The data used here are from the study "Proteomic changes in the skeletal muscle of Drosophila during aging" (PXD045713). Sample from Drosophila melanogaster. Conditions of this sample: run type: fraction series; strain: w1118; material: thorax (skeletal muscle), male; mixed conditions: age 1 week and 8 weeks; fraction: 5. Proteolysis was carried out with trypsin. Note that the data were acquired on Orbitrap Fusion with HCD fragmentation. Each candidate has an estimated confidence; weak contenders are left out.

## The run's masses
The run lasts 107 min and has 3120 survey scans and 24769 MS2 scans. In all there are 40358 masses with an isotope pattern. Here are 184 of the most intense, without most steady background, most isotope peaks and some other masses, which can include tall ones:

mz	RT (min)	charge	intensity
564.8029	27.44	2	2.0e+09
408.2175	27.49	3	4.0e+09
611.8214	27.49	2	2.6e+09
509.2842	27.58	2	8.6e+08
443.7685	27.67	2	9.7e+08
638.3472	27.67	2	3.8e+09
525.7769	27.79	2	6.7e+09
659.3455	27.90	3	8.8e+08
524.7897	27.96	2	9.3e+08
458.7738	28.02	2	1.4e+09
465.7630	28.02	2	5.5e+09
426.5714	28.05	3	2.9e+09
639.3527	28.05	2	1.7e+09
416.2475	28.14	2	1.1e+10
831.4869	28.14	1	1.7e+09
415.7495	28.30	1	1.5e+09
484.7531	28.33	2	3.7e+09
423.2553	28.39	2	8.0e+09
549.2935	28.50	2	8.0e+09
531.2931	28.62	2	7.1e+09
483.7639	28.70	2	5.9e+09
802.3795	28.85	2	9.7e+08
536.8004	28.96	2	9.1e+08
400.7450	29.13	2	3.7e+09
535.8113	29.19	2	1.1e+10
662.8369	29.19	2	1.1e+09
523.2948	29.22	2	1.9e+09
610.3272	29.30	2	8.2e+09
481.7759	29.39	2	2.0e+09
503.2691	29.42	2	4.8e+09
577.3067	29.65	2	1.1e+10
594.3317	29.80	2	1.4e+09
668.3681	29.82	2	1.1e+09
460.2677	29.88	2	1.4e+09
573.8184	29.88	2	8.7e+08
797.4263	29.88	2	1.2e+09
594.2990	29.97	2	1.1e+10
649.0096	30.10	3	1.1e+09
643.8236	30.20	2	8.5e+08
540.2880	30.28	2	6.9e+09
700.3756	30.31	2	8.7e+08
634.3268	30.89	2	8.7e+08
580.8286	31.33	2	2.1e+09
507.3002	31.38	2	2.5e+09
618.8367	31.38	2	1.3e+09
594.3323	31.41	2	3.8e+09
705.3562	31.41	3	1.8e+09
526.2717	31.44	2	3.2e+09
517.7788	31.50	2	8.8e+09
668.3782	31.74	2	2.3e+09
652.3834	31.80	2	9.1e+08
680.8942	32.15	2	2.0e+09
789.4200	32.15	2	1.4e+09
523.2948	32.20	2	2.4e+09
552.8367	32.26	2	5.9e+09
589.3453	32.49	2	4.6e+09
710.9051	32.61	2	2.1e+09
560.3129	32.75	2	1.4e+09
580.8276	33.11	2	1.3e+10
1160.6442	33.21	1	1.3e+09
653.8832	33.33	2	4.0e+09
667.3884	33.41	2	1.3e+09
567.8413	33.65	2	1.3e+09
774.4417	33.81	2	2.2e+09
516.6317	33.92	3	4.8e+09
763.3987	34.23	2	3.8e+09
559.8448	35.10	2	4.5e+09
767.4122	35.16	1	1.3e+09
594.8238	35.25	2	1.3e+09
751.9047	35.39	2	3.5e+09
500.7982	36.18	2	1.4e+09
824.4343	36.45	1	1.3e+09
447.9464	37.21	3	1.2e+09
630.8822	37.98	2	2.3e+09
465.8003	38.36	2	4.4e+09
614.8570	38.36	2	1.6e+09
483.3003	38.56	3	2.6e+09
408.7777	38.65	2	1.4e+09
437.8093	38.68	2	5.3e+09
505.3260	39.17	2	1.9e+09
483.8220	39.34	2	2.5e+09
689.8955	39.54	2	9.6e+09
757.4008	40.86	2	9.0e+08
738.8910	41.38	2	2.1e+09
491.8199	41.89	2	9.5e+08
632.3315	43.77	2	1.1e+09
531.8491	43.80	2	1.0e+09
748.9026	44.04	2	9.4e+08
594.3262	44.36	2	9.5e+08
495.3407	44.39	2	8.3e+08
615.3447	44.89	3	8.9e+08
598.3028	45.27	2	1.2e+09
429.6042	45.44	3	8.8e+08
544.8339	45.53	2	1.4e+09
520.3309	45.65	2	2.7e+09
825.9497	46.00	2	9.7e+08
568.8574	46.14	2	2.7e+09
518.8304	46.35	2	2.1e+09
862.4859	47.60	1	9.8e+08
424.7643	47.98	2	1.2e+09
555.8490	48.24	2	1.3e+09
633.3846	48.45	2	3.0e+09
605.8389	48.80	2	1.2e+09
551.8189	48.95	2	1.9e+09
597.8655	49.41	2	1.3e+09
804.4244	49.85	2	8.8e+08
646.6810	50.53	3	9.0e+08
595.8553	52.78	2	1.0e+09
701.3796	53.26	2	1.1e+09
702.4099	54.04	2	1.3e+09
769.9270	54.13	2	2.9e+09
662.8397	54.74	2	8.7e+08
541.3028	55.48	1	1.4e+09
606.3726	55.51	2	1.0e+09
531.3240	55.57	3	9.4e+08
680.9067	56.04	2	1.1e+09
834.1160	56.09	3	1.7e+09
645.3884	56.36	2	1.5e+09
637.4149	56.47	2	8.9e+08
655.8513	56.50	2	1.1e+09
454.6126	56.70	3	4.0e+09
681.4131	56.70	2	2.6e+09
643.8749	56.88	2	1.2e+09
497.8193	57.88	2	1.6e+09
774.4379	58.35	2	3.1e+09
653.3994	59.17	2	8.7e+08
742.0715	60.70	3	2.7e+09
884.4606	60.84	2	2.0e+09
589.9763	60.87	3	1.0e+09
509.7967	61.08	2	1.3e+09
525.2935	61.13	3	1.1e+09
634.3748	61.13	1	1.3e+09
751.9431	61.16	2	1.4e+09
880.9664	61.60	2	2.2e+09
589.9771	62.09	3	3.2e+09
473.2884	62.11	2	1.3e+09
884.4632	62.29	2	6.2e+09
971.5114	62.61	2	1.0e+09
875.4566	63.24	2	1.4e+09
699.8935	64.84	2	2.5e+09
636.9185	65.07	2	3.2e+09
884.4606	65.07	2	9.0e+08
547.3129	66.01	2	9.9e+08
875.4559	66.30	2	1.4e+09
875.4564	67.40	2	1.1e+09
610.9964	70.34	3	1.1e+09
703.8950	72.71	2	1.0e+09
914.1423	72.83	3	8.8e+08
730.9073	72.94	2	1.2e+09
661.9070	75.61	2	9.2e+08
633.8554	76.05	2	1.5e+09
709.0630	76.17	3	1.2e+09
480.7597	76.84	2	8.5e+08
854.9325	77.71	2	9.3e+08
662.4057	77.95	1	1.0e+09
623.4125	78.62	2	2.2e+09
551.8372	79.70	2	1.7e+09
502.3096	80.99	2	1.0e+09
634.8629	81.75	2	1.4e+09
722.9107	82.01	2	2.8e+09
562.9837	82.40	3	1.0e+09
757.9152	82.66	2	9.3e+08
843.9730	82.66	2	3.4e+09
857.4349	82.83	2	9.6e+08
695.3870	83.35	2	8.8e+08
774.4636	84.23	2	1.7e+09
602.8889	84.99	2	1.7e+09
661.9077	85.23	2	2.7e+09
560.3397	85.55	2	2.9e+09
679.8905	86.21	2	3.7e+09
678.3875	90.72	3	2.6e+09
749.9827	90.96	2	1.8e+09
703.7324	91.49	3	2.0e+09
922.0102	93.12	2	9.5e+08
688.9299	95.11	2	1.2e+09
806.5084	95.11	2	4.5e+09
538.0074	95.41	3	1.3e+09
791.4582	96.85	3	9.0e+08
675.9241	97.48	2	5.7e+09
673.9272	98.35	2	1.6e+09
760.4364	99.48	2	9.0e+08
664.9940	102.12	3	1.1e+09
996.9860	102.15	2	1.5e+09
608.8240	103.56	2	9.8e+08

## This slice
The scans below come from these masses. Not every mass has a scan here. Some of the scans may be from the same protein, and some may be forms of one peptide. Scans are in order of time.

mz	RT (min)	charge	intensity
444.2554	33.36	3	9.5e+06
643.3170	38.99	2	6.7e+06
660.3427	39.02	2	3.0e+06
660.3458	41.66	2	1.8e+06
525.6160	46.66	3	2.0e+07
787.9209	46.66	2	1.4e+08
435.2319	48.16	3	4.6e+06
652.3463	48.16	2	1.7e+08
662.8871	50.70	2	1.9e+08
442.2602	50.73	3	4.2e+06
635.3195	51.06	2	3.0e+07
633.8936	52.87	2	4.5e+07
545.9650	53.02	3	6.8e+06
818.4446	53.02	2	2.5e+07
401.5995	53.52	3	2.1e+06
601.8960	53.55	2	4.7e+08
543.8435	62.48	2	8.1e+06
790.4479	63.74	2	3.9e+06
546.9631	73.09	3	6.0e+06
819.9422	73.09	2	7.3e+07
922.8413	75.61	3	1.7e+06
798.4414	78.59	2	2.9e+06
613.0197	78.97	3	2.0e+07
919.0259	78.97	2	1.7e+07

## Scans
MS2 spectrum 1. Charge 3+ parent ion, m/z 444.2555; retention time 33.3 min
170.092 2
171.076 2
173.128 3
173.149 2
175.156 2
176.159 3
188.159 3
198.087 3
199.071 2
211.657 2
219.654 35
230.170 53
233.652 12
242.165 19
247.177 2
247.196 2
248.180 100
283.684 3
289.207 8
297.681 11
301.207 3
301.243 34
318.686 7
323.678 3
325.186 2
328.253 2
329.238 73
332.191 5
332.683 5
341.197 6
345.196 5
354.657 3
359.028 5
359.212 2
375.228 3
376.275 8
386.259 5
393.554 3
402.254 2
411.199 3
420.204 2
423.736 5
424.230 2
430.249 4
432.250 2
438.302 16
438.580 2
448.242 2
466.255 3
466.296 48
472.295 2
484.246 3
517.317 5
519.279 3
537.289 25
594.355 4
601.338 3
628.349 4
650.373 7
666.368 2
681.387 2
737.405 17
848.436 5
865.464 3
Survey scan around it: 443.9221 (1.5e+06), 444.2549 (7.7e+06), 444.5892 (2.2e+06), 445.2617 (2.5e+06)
Best candidate: unknown

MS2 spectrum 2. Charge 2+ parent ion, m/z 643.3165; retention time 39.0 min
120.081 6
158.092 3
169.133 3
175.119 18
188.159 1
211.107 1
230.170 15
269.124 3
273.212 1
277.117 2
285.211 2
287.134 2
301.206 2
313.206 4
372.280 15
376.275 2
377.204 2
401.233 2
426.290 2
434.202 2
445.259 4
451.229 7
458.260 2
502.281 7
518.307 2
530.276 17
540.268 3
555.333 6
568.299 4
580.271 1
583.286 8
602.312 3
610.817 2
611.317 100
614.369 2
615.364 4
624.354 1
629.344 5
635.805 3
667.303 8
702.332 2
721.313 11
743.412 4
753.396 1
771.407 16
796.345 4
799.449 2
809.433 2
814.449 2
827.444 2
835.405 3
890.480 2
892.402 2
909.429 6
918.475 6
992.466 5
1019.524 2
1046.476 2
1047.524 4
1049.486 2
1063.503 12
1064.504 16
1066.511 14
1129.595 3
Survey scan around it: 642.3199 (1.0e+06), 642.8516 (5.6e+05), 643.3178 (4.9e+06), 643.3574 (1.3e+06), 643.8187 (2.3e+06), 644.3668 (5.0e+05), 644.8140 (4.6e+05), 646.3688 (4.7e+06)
Best candidate: [+229.1629]-M[+15.9949]IESEFER (near certain)
From: NFU1 iron-sulfur cluster scaffold homolog, mitochondrial (CG32500, Q8SY96)
Assignments: 175.12 y1 | 451.23 y3 | 580.27 y4 | 667.30 y5 | 796.35 y6 | 909.43 y7 | 377.20 b1 | 835.41 b5 | 158.09 y1-NH3 | 287.13 y2-NH3 | 434.20 y3-NH3 | 892.40 y7-NH3 | 426.29 b2-CH4SO | 555.33 b3-CH4SO | 771.41 b5-CH4SO | 918.48 b6-CH4SO | 1047.52 b7-CH4SO | 611.32 precursor-CH4SO++ | 120.08 imm. F | 230.17 intact tag

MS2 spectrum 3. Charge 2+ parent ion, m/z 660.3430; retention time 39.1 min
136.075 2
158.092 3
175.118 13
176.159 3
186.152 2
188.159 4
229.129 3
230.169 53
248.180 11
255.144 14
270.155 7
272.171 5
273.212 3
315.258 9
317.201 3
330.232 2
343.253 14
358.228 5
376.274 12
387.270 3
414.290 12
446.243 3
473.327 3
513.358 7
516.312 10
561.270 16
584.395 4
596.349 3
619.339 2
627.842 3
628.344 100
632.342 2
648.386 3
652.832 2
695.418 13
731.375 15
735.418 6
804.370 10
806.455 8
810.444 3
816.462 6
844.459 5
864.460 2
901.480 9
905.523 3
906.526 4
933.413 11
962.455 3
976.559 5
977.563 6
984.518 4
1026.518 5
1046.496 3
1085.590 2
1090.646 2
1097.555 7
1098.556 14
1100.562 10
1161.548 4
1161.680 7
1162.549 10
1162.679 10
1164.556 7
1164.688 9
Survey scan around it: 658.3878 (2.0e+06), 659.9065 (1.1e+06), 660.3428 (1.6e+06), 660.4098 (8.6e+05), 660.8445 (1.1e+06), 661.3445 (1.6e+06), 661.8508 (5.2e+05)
Best candidate: [+229.1629]-SEDVAIGM[+15.9949]PR (near certain)
From: Integrin alpha-PS2 (if, P12080)
Assignments: 175.12 y1 | 272.17 y2 | 317.20 b1 | 446.24 b2 | 561.27 b3 | 731.38 b5 | 844.46 b6 | 901.48 b7 | 158.09 y1-NH3 | 255.14 y2-NH3 | 596.35 y6-CH4SO | 695.42 y7-CH4SO | 810.44 y8-CH4SO | 984.52 b8-CH4SO | 816.46 a6 | 628.34 precursor-CH4SO++ | 230.17 intact tag

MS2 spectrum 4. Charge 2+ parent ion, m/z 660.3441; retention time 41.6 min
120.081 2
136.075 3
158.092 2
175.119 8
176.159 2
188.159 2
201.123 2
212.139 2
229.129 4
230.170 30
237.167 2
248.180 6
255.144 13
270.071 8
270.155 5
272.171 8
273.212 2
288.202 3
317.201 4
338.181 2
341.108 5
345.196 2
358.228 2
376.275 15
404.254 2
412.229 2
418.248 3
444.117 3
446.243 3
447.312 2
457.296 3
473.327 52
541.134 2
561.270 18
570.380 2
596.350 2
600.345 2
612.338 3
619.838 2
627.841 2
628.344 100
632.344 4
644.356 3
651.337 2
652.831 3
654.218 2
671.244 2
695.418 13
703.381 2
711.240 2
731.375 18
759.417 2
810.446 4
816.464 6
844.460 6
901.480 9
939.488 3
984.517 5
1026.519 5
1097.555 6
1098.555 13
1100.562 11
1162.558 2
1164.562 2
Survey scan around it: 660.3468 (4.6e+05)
Same precursor as scan 3, but 2 min later. The peaks in common include scan 3's b1, b2, b3, b5, b6, b7, y1 and y2.
Best candidate: [+229.1629]-SEDVAIGM[+15.9949]PR (near certain)
From: Integrin alpha-PS2 (if, P12080)
Assignments: 175.12 y1 | 272.17 y2 | 759.42 y7 | 317.20 b1 | 446.24 b2 | 561.27 b3 | 731.38 b5 | 844.46 b6 | 901.48 b7 | 158.09 y1-NH3 | 255.14 y2-NH3 | 412.23 y4-CH4SO | 596.35 y6-CH4SO | 695.42 y7-CH4SO | 810.45 y8-CH4SO | 939.49 y9-CH4SO | 984.52 b8-CH4SO | 418.25 a2 | 703.38 a5 | 816.46 a6 | 628.34 precursor-CH4SO++ | 651.34 precursor-H2O++ | 230.17 intact tag

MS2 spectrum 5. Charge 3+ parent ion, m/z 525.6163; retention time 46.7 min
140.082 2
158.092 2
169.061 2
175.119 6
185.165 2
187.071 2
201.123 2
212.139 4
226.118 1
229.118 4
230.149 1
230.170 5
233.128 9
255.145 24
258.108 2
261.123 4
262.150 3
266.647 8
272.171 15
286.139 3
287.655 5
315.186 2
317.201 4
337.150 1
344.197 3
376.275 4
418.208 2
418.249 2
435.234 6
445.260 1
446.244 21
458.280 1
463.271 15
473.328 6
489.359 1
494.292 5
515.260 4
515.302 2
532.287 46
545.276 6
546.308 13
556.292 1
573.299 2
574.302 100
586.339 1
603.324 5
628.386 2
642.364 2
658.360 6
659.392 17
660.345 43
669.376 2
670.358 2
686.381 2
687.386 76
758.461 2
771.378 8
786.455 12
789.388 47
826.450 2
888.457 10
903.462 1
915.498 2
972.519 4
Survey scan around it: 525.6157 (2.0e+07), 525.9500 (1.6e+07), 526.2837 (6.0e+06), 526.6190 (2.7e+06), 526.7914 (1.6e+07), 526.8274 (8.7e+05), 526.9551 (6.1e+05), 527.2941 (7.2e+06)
Best candidate: [+229.1629]-SEQLVEGAPYPR (near certain)
From: Integrin alpha-PS2 (if, P12080)
Assignments: 175.12 y1 | 272.17 y2 | 435.23 y3 | 532.29 y4 | 266.65 y4++ | 603.32 y5 | 660.35 y6 | 789.39 y7 | 888.46 y8 | 317.20 b1 | 446.24 b2 | 574.30 b3 | 687.39 b4 | 786.46 b5 | 915.50 b6 | 972.52 b7 | 158.09 y1-NH3 | 255.15 y2-NH3 | 418.21 y3-NH3 | 515.26 y4-NH3 | 771.38 y7-H2O | 556.29 b3-H2O | 669.38 b4-H2O | 670.36 b4-NH3 | 418.25 a2 | 546.31 a3 | 659.39 a4 | 758.46 a5 | 169.06 EG-H2O internal | 187.07 EG internal | 201.12 VE-CO internal | 226.12 GAP internal | 229.12 VE internal | 233.13 PY-CO internal | 258.11 EQ internal | 261.12 PY internal | 286.14 VEG internal | 230.17 intact tag

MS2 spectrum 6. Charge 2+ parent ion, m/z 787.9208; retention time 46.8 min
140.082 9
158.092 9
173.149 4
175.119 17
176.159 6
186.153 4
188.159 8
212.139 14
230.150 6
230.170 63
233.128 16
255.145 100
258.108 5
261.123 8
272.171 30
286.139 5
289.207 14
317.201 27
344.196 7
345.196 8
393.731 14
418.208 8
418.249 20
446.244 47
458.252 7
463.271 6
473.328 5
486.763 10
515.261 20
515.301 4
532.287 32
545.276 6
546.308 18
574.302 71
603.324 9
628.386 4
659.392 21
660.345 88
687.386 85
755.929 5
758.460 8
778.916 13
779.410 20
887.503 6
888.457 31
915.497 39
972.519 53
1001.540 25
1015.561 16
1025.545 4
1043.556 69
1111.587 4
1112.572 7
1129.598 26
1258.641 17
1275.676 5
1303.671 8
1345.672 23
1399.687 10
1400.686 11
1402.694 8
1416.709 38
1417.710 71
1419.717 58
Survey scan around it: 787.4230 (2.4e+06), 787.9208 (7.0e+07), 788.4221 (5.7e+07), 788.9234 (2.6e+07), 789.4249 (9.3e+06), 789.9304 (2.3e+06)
Same neutral mass as scan 5, in a different charge state and at about the same time. Recurring here: scan 5's b6, b7, y1, y2, y4, y5, y6 and y8.
Best candidate: [+229.1629]-SEQLVEGAPYPR (near certain)
From: Integrin alpha-PS2 (if, P12080)
Assignments: 175.12 y1 | 272.17 y2 | 532.29 y4 | 603.32 y5 | 660.35 y6 | 888.46 y8 | 1001.54 y9 | 1129.60 y10 | 1258.64 y11 | 317.20 b1 | 446.24 b2 | 574.30 b3 | 687.39 b4 | 915.50 b6 | 972.52 b7 | 1043.56 b8 | 1303.67 b10 | 158.09 y1-NH3 | 255.15 y2-NH3 | 418.21 y3-NH3 | 515.26 y4-NH3 | 1111.59 y10-H2O | 1112.57 y10-NH3 | 1025.55 b8-H2O | 289.21 a1 | 418.25 a2 | 546.31 a3 | 659.39 a4 | 887.50 a6 | 1015.56 a8 | 1275.68 a10 | 778.92 precursor-H2O++ | 779.41 precursor-NH3++ | 233.13 PY-CO internal | 258.11 EQ internal | 261.12 PY internal | 286.14 VEG internal | 230.17 intact tag

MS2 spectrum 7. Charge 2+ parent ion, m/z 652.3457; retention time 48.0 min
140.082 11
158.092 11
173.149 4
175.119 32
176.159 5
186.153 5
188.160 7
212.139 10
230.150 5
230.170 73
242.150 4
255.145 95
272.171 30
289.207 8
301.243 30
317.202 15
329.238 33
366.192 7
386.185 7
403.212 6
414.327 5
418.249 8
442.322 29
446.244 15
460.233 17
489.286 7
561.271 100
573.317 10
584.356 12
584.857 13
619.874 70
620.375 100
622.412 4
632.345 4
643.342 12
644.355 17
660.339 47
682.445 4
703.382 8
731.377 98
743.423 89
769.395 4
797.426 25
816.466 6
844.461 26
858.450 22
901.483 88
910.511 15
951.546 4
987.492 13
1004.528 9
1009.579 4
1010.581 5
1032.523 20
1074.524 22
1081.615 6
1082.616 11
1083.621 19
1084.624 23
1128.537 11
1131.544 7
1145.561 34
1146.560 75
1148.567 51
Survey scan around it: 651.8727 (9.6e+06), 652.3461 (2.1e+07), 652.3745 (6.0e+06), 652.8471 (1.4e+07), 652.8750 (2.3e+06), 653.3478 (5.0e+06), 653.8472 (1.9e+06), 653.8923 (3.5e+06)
Against scan 3, the neutral mass is about 15.99 Da lighter. Recurring here: scan 3's b1, b2, b3, b5, b6, b7, y1 and y2.
Best candidate: [+229.1629]-SEDVAIGMPR (near certain)
From: Integrin alpha-PS2 (if, P12080)
Assignments: 175.12 y1 | 272.17 y2 | 403.21 y3 | 460.23 y4 | 573.32 y5 | 644.36 y6 | 743.42 y7 | 858.45 y8 | 987.49 y9 | 317.20 b1 | 446.24 b2 | 561.27 b3 | 660.34 b4 | 731.38 b5 | 844.46 b6 | 901.48 b7 | 1032.52 b8 | 158.09 y1-NH3 | 255.15 y2-NH3 | 386.19 y3-NH3 | 289.21 a1 | 418.25 a2 | 632.35 a4 | 703.38 a5 | 816.47 a6 | 1004.53 a8 | 643.34 precursor-H2O++ | 242.15 AIG internal | 230.17 intact tag

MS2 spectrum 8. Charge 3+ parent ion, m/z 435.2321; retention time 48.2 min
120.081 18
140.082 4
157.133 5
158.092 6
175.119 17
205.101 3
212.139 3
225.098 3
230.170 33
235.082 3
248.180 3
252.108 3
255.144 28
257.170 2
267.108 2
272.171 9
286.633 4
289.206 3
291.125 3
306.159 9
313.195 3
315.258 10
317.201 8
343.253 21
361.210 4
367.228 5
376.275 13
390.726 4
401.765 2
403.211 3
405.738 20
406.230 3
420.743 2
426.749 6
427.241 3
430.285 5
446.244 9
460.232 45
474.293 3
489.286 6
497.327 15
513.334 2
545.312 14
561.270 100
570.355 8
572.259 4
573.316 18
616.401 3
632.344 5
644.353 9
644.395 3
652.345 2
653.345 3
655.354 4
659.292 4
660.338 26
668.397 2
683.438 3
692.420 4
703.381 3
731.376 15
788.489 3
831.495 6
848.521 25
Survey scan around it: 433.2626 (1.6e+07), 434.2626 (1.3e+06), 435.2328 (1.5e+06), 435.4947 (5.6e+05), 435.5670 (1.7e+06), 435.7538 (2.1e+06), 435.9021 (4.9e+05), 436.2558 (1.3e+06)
The same neutral mass as scan 7, at another charge and at about the same time. Shared peaks include scan 7's b4, b5, y1, y2, y3, y4, y5 and y6.
Best candidate: [+229.1629]-SEDVAIGMPR (near certain)
From: Integrin alpha-PS2 (if, P12080)
Assignments: 175.12 y1 | 272.17 y2 | 403.21 y3 | 460.23 y4 | 573.32 y5 | 644.35 y6 | 317.20 b1 | 446.24 b2 | 561.27 b3 | 660.34 b4 | 731.38 b5 | 158.09 y1-NH3 | 255.14 y2-NH3 | 289.21 a1 | 632.34 a4 | 703.38 a5 | 652.35 precursor++ | 230.17 intact tag

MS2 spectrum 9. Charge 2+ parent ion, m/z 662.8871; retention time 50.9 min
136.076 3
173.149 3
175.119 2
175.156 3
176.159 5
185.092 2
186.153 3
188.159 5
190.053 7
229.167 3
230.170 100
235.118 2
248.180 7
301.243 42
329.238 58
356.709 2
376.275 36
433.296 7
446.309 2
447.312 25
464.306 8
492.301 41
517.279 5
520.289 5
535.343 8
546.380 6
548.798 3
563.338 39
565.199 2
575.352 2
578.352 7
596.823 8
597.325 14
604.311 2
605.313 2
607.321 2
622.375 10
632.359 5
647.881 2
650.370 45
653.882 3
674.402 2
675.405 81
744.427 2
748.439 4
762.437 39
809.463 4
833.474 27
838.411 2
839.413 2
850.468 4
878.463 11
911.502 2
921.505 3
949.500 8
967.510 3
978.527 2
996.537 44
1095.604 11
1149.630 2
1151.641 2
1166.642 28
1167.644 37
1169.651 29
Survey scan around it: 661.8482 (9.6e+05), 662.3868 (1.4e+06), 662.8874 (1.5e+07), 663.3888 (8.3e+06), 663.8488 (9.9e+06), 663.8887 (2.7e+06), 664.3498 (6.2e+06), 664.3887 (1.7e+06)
Best candidate: [+229.1629]-VYASPMAK[+229.1629] (near certain)
From: dihydrolipoyllysine-residue acetyltransferase (Dlat, Q9VM14)
Assignments: 376.28 y1 | 447.31 y2 | 578.35 y3 | 675.41 y4 | 762.44 y5 | 833.47 y6 | 996.54 y7 | 329.24 b1 | 492.30 b2 | 563.34 b3 | 650.37 b4 | 878.46 b6 | 949.50 b7 | 744.43 y5-H2O | 978.53 y7-H2O | 632.36 b4-H2O | 301.24 a1 | 464.31 a2 | 535.34 a3 | 622.38 a4 | 850.47 a6 | 921.51 a7 | 653.88 precursor-H2O++ | 185.09 SP internal | 136.08 imm. Y | 230.17 intact tag

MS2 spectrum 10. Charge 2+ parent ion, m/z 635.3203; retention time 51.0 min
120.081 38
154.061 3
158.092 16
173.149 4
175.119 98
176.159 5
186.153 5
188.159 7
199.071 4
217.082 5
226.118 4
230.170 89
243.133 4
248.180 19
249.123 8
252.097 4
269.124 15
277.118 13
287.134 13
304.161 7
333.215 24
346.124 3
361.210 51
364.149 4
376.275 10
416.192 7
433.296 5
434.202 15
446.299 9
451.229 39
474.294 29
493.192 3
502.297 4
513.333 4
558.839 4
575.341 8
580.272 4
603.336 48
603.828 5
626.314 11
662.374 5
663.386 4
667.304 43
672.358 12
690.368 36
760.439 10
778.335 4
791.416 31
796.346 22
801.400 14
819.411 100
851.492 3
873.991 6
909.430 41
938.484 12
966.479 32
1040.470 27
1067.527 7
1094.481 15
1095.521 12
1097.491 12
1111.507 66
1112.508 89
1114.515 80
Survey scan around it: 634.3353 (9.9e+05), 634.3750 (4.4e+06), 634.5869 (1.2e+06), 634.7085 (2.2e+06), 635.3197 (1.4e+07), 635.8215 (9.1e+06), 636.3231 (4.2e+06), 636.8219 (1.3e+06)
Relative to scan 2, this peptide measures about 15.99 Da lighter. Shared peaks include scan 2's y1, y3, y4, y5, y6 and y7. Moved by the same mass: that scan's b1 to 361.21, b5 to 819.41.
Best candidate: [+229.1629]-MIESEFER (near certain)
From: NFU1 iron-sulfur cluster scaffold homolog, mitochondrial (CG32500, Q8SY96)
Assignments: 175.12 y1 | 304.16 y2 | 451.23 y3 | 580.27 y4 | 667.30 y5 | 796.35 y6 | 909.43 y7 | 361.21 b1 | 474.29 b2 | 603.34 b3 | 690.37 b4 | 819.41 b5 | 966.48 b6 | 1095.52 b7 | 158.09 y1-NH3 | 287.13 y2-NH3 | 434.20 y3-NH3 | 778.34 y6-H2O | 672.36 b4-H2O | 801.40 b5-H2O | 333.22 a1 | 446.30 a2 | 575.34 a3 | 662.37 a4 | 791.42 a5 | 938.48 a6 | 1067.53 a7 | 626.31 precursor-H2O++ | 199.07 ES-H2O internal | 217.08 ES internal | 243.13 IE internal | 249.12 EF-CO internal | 277.12 EF internal | 346.12 ESE internal | 364.15 SEF internal | 493.19 ESEF internal | 120.08 imm. F | 230.17 intact tag

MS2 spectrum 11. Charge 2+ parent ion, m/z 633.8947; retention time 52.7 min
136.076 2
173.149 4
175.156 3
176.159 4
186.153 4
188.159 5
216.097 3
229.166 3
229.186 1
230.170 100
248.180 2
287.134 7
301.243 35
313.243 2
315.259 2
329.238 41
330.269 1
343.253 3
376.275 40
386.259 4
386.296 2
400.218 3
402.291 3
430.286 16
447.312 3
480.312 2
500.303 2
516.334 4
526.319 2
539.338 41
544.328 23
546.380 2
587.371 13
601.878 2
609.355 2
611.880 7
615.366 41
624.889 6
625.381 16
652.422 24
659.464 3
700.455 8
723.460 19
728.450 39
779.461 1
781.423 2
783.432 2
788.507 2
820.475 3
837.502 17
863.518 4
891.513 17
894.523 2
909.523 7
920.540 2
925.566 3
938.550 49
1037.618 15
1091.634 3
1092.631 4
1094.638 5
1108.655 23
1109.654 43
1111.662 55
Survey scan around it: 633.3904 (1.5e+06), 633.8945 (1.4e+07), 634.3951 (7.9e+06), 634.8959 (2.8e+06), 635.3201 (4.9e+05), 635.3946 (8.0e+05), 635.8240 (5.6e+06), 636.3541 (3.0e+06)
Best candidate: [+229.1629]-VTNALYK[+229.1629] (near certain)
From: Tyrosine--tRNA ligase, mitochondrial (TyrRS-m, Q9W107)
Assignments: 376.28 y1 | 539.34 y2 | 652.42 y3 | 723.46 y4 | 837.50 y5 | 938.55 y6 | 329.24 b1 | 430.29 b2 | 544.33 b3 | 615.37 b4 | 728.45 b5 | 891.51 b6 | 820.48 y5-NH3 | 920.54 y6-H2O | 526.32 b3-H2O | 301.24 a1 | 402.29 a2 | 516.33 a3 | 587.37 a4 | 700.46 a5 | 863.52 a6 | 624.89 precursor-H2O++ | 625.38 precursor-NH3++ | 216.10 TN internal | 287.13 TNA internal | 400.22 TNAL internal | 136.08 imm. Y | 230.17 intact tag

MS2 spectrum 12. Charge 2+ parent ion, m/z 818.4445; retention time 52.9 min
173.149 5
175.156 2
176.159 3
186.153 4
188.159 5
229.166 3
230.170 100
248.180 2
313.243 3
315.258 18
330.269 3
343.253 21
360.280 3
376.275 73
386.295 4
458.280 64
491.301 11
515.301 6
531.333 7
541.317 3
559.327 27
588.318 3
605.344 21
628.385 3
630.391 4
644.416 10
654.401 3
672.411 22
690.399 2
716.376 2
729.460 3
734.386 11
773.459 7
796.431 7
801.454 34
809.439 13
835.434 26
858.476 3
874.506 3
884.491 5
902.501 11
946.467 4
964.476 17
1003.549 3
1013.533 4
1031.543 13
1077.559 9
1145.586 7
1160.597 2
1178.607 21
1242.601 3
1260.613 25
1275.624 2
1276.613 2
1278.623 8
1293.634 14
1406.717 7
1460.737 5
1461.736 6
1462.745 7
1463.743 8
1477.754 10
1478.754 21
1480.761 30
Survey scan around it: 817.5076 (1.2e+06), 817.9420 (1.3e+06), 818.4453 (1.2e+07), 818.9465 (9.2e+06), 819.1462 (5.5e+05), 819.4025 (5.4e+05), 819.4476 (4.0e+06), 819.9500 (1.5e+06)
Best candidate: [+229.1629]-LDTLETENDK[+229.1629] (near certain)
From: Uncharacterized protein, isoform D (Dmel\CG18304, M9PCE3)
Assignments: 376.28 y1 | 491.30 y2 | 605.34 y3 | 734.39 y4 | 835.43 y5 | 964.48 y6 | 1077.56 y7 | 1178.61 y8 | 1293.63 y9 | 343.25 b1 | 458.28 b2 | 559.33 b3 | 672.41 b4 | 801.45 b5 | 902.50 b6 | 1031.54 b7 | 1145.59 b8 | 1260.61 b9 | 588.32 y3-NH3 | 716.38 y4-H2O | 946.47 y6-H2O | 1160.60 y8-H2O | 1275.62 y9-H2O | 1276.61 y9-NH3 | 541.32 b3-H2O | 654.40 b4-H2O | 884.49 b6-H2O | 1013.53 b7-H2O | 1242.60 b9-H2O | 315.26 a1 | 531.33 a3 | 644.42 a4 | 773.46 a5 | 874.51 a6 | 1003.55 a7 | 809.44 precursor-H2O++ | 230.17 intact tag

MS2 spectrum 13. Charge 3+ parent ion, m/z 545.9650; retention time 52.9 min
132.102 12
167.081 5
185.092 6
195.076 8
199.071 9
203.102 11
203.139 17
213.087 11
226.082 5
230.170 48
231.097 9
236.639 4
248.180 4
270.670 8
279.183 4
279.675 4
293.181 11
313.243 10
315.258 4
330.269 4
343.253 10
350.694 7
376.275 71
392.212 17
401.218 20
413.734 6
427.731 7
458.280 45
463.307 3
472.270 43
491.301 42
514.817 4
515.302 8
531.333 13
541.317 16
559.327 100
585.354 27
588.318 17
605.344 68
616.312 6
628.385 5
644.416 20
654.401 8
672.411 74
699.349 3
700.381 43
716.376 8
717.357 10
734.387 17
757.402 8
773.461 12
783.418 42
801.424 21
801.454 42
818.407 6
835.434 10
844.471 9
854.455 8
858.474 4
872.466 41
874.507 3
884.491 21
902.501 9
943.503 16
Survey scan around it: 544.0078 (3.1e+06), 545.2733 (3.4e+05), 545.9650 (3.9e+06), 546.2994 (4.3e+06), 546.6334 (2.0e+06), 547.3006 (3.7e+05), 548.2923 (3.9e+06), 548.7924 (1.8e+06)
The same neutral mass as scan 12, in a different charge state and at about the same time. Shared peaks include that scan's b4, b5, b6, y1, y2, y3, y4 and y5.
Best candidate: [+229.1629]-LDTLETENDK[+229.1629] (near certain)
From: Uncharacterized protein, isoform D (Dmel\CG18304, M9PCE3)
Assignments: 376.28 y1 | 491.30 y2 | 605.34 y3 | 734.39 y4 | 835.43 y5 | 343.25 b1 | 458.28 b2 | 559.33 b3 | 672.41 b4 | 801.45 b5 | 902.50 b6 | 588.32 y3-NH3 | 716.38 y4-H2O | 717.36 y4-NH3 | 818.41 y5-NH3 | 541.32 b3-H2O | 654.40 b4-H2O | 884.49 b6-H2O | 315.26 a1 | 531.33 a3 | 644.42 a4 | 773.46 a5 | 874.51 a6 | 203.10 ET-CO internal | 213.09 ET-H2O internal | 231.10 ET internal | 230.17 intact tag

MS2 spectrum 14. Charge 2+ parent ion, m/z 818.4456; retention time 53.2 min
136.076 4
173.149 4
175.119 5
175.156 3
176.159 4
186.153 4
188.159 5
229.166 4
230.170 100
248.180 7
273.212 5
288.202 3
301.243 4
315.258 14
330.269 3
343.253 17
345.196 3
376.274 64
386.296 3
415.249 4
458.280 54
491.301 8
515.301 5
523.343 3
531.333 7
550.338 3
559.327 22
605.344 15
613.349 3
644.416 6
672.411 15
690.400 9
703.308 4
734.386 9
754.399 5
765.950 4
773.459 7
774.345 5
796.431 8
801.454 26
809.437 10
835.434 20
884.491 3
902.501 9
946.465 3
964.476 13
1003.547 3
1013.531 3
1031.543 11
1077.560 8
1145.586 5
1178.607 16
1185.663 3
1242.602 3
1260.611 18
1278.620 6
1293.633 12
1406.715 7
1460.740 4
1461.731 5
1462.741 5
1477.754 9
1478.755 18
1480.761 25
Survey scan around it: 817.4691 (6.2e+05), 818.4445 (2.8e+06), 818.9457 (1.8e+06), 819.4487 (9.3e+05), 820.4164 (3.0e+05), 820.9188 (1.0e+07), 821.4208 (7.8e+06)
Same precursor as scan 12 and at about the same time. Recurring here: scan 12's y2, y3, y4, y5, y6, y7, y8 and y9.
Best candidate: [+229.1629]-LDTLETENDK[+229.1629] (near certain)
From: Uncharacterized protein, isoform D (Dmel\CG18304, M9PCE3)
Assignments: 376.27 y1 | 491.30 y2 | 605.34 y3 | 734.39 y4 | 835.43 y5 | 964.48 y6 | 1077.56 y7 | 1178.61 y8 | 1293.63 y9 | 343.25 b1 | 458.28 b2 | 559.33 b3 | 672.41 b4 | 801.45 b5 | 902.50 b6 | 1031.54 b7 | 1145.59 b8 | 1260.61 b9 | 946.47 y6-H2O | 884.49 b6-H2O | 1013.53 b7-H2O | 1242.60 b9-H2O | 315.26 a1 | 531.33 a3 | 644.42 a4 | 773.46 a5 | 1003.55 a7 | 809.44 precursor-H2O++ | 230.17 intact tag

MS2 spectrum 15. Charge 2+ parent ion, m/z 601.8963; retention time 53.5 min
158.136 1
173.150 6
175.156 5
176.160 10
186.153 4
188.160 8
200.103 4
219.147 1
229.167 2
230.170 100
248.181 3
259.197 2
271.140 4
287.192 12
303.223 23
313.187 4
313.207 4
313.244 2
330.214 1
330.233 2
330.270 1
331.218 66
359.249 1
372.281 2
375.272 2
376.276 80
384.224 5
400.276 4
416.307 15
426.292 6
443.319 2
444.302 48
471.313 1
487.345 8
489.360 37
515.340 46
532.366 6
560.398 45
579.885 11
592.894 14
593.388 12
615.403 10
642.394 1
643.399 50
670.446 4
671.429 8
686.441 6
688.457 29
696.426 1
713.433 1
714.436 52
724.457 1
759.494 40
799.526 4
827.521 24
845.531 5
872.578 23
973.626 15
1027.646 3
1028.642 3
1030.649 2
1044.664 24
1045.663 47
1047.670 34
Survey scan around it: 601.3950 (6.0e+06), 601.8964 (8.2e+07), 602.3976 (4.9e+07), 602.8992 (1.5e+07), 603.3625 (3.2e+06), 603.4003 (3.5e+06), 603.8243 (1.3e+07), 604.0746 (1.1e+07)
Best candidate: [+229.1629]-TLAQAIK[+229.1629] (near certain)
From: GH17516p (Dmel\CG8768, Q8T0N5)
Assignments: 376.28 y1 | 489.36 y2 | 560.40 y3 | 688.46 y4 | 759.49 y5 | 872.58 y6 | 331.22 b1 | 444.30 b2 | 515.34 b3 | 643.40 b4 | 714.44 b5 | 827.52 b6 | 359.25 y1-NH3 | 670.45 y4-H2O | 671.43 y4-NH3 | 426.29 b2-H2O | 696.43 b5-H2O | 303.22 a1 | 416.31 a2 | 487.35 a3 | 615.40 a4 | 686.44 a5 | 799.53 a6 | 592.89 precursor-H2O++ | 593.39 precursor-NH3++ | 200.10 AQ internal | 271.14 AQA internal | 313.19 LAQ internal | 384.22 LAQA internal | 230.17 intact tag

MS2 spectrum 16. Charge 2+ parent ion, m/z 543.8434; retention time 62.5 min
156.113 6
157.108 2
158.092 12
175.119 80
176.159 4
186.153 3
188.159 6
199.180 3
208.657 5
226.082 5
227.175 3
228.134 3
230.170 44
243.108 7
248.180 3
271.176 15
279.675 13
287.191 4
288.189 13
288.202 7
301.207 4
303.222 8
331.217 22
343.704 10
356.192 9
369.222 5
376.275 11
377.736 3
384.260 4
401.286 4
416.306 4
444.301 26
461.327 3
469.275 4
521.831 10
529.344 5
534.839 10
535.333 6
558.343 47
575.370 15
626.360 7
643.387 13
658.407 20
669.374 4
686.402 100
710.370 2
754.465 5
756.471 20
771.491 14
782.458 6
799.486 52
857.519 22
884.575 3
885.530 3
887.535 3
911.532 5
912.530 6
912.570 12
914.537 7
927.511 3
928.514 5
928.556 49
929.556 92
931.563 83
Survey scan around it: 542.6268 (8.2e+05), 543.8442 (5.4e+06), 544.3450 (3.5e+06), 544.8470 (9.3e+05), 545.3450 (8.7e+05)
Best candidate: [+229.1629]-TLNQLLR (near certain)
From: Protein bicaudal D (BicD, P16568)
Assignments: 175.12 y1 | 288.20 y2 | 401.29 y3 | 529.34 y4 | 643.39 y5 | 756.47 y6 | 331.22 b1 | 444.30 b2 | 558.34 b3 | 686.40 b4 | 799.49 b5 | 912.57 b6 | 157.11 y1-H2O | 158.09 y1-NH3 | 271.18 y2-NH3 | 384.26 y3-NH3 | 626.36 y5-NH3 | 669.37 b4-NH3 | 782.46 b5-NH3 | 303.22 a1 | 416.31 a2 | 658.41 a4 | 771.49 a5 | 884.58 a6 | 534.84 precursor-H2O++ | 535.33 precursor-NH3++ | 199.18 LL-CO internal | 227.18 LL internal | 228.13 LN internal | 243.11 NQ internal | 356.19 LNQ internal | 469.28 LNQL internal | 230.17 intact tag

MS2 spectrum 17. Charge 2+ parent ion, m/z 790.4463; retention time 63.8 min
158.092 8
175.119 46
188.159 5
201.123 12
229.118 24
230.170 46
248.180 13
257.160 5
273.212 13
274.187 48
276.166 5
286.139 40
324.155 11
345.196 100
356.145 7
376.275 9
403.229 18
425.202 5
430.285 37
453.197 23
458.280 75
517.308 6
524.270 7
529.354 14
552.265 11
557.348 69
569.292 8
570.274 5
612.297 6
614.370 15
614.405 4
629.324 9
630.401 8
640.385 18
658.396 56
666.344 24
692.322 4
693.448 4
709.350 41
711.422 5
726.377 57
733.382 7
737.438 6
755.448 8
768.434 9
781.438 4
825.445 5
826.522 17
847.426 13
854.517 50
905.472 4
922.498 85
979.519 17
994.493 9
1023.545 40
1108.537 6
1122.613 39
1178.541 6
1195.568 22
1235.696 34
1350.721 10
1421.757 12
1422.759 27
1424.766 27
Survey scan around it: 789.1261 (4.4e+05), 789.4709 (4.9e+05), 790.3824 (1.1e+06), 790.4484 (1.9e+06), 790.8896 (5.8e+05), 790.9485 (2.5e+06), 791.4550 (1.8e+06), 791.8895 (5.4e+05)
Best candidate: [+229.1629]-DIVTPVPPEEVR (near certain)
From: Calcium-dependent secretion activator (Cadps, Q9NHE5)
Assignments: 175.12 y1 | 274.19 y2 | 403.23 y3 | 629.32 y5 | 726.38 y6 | 825.45 y7 | 922.50 y8 | 1023.55 y9 | 1122.61 y10 | 1235.70 y11 | 345.20 b1 | 458.28 b2 | 557.35 b3 | 658.40 b4 | 755.45 b5 | 854.52 b6 | 158.09 y1-NH3 | 257.16 y2-NH3 | 612.30 y5-NH3 | 709.35 y6-NH3 | 905.47 y8-NH3 | 640.39 b4-H2O | 737.44 b5-H2O | 430.29 a2 | 529.35 a3 | 630.40 a4 | 826.52 a6 | 781.44 precursor-H2O++ | 201.12 VT internal | 229.12 EV internal | 324.16 PPE internal | 356.15 PEE internal | 453.20 PPEE internal | 552.27 PPEEV internal | 230.17 intact tag

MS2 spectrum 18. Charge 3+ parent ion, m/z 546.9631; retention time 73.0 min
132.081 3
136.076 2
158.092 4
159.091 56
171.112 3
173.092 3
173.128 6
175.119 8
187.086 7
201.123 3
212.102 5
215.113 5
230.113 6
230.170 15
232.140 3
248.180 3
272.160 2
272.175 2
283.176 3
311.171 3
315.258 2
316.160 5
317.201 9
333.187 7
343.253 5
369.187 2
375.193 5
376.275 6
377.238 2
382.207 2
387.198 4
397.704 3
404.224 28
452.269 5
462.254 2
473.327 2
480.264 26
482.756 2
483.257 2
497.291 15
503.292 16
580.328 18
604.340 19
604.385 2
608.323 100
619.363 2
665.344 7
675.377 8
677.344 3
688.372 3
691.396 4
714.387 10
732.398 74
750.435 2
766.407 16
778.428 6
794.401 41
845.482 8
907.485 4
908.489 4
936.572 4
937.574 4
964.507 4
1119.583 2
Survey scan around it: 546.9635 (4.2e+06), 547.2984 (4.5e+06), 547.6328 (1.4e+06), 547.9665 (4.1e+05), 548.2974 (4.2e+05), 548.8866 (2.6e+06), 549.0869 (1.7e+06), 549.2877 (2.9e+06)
Best candidate: [+229.1629]-SYQWLGATVATGR (near certain)
From: Integrin alpha-PS2 (if, P12080)
Assignments: 175.12 y1 | 232.14 y2 | 333.19 y3 | 404.22 y4 | 503.29 y5 | 604.34 y6 | 675.38 y7 | 732.40 y8 | 845.48 y9 | 317.20 b1 | 480.26 b2 | 608.32 b3 | 794.40 b4 | 907.49 b5 | 964.51 b6 | 158.09 y1-NH3 | 215.11 y2-NH3 | 316.16 y3-NH3 | 387.20 y4-NH3 | 714.39 y8-H2O | 462.25 b2-H2O | 452.27 a2 | 580.33 a3 | 766.41 a4 | 171.11 LG internal | 173.09 AT internal | 173.13 TV-CO internal | 201.12 TV internal | 212.10 GAT-H2O internal | 230.11 GAT internal | 272.16 ATV internal | 136.08 imm. Y | 159.09 imm. W | 230.17 intact tag | 908.49 b5 13C

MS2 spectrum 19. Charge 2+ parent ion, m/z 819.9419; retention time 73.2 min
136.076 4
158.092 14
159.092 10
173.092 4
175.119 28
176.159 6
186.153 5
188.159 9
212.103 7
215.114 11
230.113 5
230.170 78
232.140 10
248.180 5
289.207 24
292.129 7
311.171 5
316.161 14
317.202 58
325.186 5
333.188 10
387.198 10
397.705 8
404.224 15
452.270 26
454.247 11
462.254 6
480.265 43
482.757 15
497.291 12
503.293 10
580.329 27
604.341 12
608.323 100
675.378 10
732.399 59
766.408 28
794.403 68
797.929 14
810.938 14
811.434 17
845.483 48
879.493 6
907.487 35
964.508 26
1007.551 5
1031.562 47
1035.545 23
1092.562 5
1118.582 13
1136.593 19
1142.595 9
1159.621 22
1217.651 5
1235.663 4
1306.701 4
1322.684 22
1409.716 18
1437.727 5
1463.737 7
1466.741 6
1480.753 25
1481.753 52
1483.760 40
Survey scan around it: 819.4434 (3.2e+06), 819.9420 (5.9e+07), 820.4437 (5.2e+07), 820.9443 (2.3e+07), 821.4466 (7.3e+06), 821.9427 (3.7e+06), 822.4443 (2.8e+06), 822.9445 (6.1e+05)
Same neutral mass as scan 18, in a different charge state and at about the same time. Shared peaks include scan 18's y2, y3, y4, y5, y6, y7, y8 and y9.
Best candidate: [+229.1629]-SYQWLGATVATGR (near certain)
From: Integrin alpha-PS2 (if, P12080)
Assignments: 175.12 y1 | 232.14 y2 | 333.19 y3 | 404.22 y4 | 503.29 y5 | 604.34 y6 | 675.38 y7 | 732.40 y8 | 845.48 y9 | 1031.56 y10 | 1159.62 y11 | 1322.68 y12 | 317.20 b1 | 480.27 b2 | 608.32 b3 | 794.40 b4 | 907.49 b5 | 964.51 b6 | 1035.55 b7 | 1136.59 b8 | 1235.66 b9 | 1306.70 b10 | 158.09 y1-NH3 | 215.11 y2-NH3 | 316.16 y3-NH3 | 387.20 y4-NH3 | 1142.60 y11-NH3 | 462.25 b2-H2O | 1118.58 b8-H2O | 1217.65 b9-H2O | 289.21 a1 | 452.27 a2 | 580.33 a3 | 766.41 a4 | 879.49 a5 | 1007.55 a7 | 810.94 precursor-H2O++ | 811.43 precursor-NH3++ | 173.09 AT internal | 212.10 GAT-H2O internal | 230.11 GAT internal | 292.13 YQ internal | 136.08 imm. Y | 159.09 imm. W | 230.17 intact tag

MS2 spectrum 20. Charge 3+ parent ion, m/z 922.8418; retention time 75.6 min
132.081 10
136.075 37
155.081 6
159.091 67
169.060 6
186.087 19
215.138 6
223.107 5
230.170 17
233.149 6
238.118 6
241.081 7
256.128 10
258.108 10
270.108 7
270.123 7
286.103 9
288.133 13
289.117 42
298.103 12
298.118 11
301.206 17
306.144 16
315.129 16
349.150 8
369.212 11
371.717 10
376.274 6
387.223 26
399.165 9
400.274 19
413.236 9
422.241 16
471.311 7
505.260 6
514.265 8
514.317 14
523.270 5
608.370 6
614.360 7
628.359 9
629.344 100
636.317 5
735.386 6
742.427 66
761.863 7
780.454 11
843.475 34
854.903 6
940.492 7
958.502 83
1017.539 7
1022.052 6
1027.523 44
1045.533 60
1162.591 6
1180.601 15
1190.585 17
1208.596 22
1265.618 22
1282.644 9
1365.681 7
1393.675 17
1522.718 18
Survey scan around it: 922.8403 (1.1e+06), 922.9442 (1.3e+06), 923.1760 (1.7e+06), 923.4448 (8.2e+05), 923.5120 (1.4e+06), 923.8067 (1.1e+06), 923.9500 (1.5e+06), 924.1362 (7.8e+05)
Best candidate: [+229.1629]-GAIHTAPLAGHINSATSVNVAPAPGTL (toss-up)
From: HL02931p (Dmel\CG7214, Q9VLY1), if the peptide is right
Assignments: 233.15 y2 | 387.22 y4 | 471.31 b3 | 608.37 b4 | 780.45 b6 | 628.36 b11++ | 215.14 y2-H2O | 369.21 y4-H2O | 230.17 intact tag

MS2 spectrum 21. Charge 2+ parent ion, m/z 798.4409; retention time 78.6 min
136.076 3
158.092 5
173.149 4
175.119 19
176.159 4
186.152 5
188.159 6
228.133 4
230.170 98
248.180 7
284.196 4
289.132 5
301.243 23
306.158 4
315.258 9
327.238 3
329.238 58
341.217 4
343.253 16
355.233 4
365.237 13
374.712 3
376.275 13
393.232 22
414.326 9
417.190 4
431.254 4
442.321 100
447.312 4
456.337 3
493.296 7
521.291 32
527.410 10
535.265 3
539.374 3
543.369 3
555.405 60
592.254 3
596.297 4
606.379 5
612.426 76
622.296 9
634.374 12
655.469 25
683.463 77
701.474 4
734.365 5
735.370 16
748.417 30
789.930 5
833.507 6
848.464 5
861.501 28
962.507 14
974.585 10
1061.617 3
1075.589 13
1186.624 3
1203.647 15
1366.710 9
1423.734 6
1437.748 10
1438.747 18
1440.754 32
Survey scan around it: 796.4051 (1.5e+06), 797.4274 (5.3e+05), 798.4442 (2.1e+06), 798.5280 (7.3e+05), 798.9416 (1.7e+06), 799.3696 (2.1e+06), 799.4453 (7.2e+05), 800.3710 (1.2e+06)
Best candidate: [+229.1629]-YQINLISTQMR (near certain)
From: Diedel 3, isoform A (Diedel3, Q9VWM9)
Assignments: 175.12 y1 | 306.16 y2 | 535.27 y4 | 622.30 y5 | 848.46 y7 | 962.51 y8 | 1075.59 y9 | 1203.65 y10 | 393.23 b1 | 521.29 b2 | 634.37 b3 | 748.42 b4 | 861.50 b5 | 974.59 b6 | 1061.62 b7 | 158.09 y1-NH3 | 289.13 y2-NH3 | 417.19 y3-NH3 | 1186.62 y10-NH3 | 365.24 a1 | 493.30 a2 | 606.38 a3 | 833.51 a5 | 789.93 precursor-NH3++ | 341.22 INL internal | 136.08 imm. Y | 230.17 intact tag

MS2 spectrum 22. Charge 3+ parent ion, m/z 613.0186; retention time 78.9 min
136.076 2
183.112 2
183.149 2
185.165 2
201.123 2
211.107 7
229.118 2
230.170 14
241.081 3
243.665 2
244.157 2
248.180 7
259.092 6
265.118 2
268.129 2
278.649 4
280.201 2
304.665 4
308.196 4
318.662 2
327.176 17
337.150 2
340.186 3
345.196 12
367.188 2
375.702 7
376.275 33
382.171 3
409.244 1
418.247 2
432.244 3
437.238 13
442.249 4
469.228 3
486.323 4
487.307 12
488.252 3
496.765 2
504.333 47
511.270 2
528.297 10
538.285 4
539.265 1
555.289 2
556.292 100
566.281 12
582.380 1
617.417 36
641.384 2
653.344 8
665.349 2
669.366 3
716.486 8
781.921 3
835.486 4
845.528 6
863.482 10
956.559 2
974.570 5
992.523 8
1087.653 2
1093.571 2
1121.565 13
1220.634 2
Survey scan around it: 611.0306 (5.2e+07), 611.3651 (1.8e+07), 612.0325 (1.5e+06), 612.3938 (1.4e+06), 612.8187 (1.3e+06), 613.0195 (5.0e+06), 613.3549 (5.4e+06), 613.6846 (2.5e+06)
Best candidate: [+229.1629]-DPNPPIEEVIQK[+229.1629] (near certain)
From: Importin subunit alpha (Kap-alpha1, O76521)
Assignments: 376.28 y1 | 504.33 y2 | 617.42 y3 | 716.49 y4 | 845.53 y5 | 974.57 y6 | 1087.65 y7 | 641.38 y9++ | 345.20 b1 | 442.25 b2 | 556.29 b3 | 653.34 b4 | 863.48 b6 | 992.52 b7 | 1121.57 b8 | 1220.63 b9 | 486.32 y2-H2O | 487.31 y2-NH3 | 244.16 y2-NH3++ | 956.56 y6-H2O | 538.29 b3-H2O | 539.27 b3-NH3 | 528.30 a3 | 835.49 a6 | 1093.57 a8 | 201.12 EV-CO internal | 211.11 EV-H2O internal | 229.12 EV internal | 241.08 EE-H2O internal | 259.09 EE internal | 308.20 PPI internal | 340.19 PIE internal | 437.24 PPIE internal | 469.23 PIEE internal | 566.28 PPIEE internal | 665.35 PPIEEV internal | 230.17 intact tag

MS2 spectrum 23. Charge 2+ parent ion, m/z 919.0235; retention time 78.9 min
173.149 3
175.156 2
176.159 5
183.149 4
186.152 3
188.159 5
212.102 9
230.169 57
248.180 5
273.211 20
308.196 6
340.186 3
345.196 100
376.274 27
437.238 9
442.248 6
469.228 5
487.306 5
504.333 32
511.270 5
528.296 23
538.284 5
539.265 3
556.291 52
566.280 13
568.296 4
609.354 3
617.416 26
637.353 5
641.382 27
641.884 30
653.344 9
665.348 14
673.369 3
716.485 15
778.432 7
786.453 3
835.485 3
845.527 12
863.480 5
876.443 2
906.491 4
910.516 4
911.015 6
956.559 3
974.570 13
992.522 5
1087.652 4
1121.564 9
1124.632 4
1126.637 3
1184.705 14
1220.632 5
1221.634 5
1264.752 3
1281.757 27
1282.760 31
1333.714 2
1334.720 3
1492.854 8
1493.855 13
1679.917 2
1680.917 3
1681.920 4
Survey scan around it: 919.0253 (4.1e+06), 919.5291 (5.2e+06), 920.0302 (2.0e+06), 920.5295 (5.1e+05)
Same neutral mass as scan 22, at another charge and at about the same time. The peaks in common include that scan's y1, y2, y3, y4, y5, y6, y7 and y9++.
Best candidate: [+229.1629]-DPNPPIEEVIQK[+229.1629] (near certain)
From: Importin subunit alpha (Kap-alpha1, O76521)
Assignments: 376.27 y1 | 504.33 y2 | 617.42 y3 | 716.49 y4 | 845.53 y5 | 974.57 y6 | 1087.65 y7 | 1184.71 y8 | 1281.76 y9 | 641.38 y9++ | 1492.85 y11 | 345.20 b1 | 442.25 b2 | 556.29 b3 | 653.34 b4 | 863.48 b6 | 992.52 b7 | 1121.56 b8 | 1220.63 b9 | 1333.71 b10 | 487.31 y2-NH3 | 956.56 y6-H2O | 538.28 b3-H2O | 539.27 b3-NH3 | 528.30 a3 | 835.49 a6 | 910.52 precursor-NH3++ | 212.10 PN internal | 308.20 PPI internal | 340.19 PIE internal | 437.24 PPIE internal | 469.23 PIEE internal | 566.28 PPIEE internal | 568.30 PIEEV internal | 665.35 PPIEEV internal | 230.17 intact tag | 641.88 y9++ 13C | 911.02 precursor-NH3++ 13C | 1221.63 b9 13C | 1282.76 y9 13C | 1334.72 b10 13C | 1493.86 y11 13C

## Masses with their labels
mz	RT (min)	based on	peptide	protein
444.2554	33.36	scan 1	unlabelled	-
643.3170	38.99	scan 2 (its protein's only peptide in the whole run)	[+229.1629]-M[+15.9949]IESEFER	CG32500 (rests on one peptide)
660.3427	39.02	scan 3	[+229.1629]-SEDVAIGM[+15.9949]PR	if
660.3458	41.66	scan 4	[+229.1629]-SEDVAIGM[+15.9949]PR	if
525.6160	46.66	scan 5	[+229.1629]-SEQLVEGAPYPR	if
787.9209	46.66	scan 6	[+229.1629]-SEQLVEGAPYPR	if
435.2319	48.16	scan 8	[+229.1629]-SEDVAIGMPR	if
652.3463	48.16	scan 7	[+229.1629]-SEDVAIGMPR	if
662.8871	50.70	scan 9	[+229.1629]-VYASPMAK[+229.1629]	Dlat
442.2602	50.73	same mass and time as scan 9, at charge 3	[+229.1629]-VYASPMAK[+229.1629]	Dlat
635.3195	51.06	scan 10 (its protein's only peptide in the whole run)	[+229.1629]-MIESEFER	CG32500 (rests on one peptide)
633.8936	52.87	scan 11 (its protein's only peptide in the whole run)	[+229.1629]-VTNALYK[+229.1629]	TyrRS-m (rests on one peptide)
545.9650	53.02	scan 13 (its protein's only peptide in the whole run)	[+229.1629]-LDTLETENDK[+229.1629]	Uncharacterized protein, isoform D (M9PCE3) (rests on one peptide)
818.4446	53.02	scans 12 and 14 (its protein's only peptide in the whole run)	[+229.1629]-LDTLETENDK[+229.1629]	Uncharacterized protein, isoform D (M9PCE3) (rests on one peptide)
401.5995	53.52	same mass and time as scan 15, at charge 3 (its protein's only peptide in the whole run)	[+229.1629]-TLAQAIK[+229.1629]	GH17516p (Q8T0N5) (rests on one peptide)
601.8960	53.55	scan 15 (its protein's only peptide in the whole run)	[+229.1629]-TLAQAIK[+229.1629]	GH17516p (Q8T0N5) (rests on one peptide)
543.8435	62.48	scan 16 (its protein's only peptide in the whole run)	[+229.1629]-TLNQLLR	BicD (rests on one peptide)
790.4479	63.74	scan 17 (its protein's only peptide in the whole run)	[+229.1629]-DIVTPVPPEEVR	Cadps (rests on one peptide)
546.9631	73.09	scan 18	[+229.1629]-SYQWLGATVATGR	if
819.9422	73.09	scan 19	[+229.1629]-SYQWLGATVATGR	if
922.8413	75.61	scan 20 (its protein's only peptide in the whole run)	[+229.1629]-GAIHTAPLAGHINSATSVNVAPAPGTL (uncertain)	HL02931p (Q9VLY1), if the peptide is right (rests on one peptide)
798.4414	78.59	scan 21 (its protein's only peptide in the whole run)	[+229.1629]-YQINLISTQMR	Diedel3 (rests on one peptide)
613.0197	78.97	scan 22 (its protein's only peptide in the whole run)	[+229.1629]-DPNPPIEEVIQK[+229.1629]	Kap-alpha1 (rests on one peptide)
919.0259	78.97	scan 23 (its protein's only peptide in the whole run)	[+229.1629]-DPNPPIEEVIQK[+229.1629]	Kap-alpha1 (rests on one peptide)

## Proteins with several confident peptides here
- Scans 3, 4, 5, 6, 7, 8, 18 and 19: 3 peptides of Integrin alpha-PS2 (if, P12080). These scans cover residues 127-139, 293-302 and 453-464 of its 1396 residues.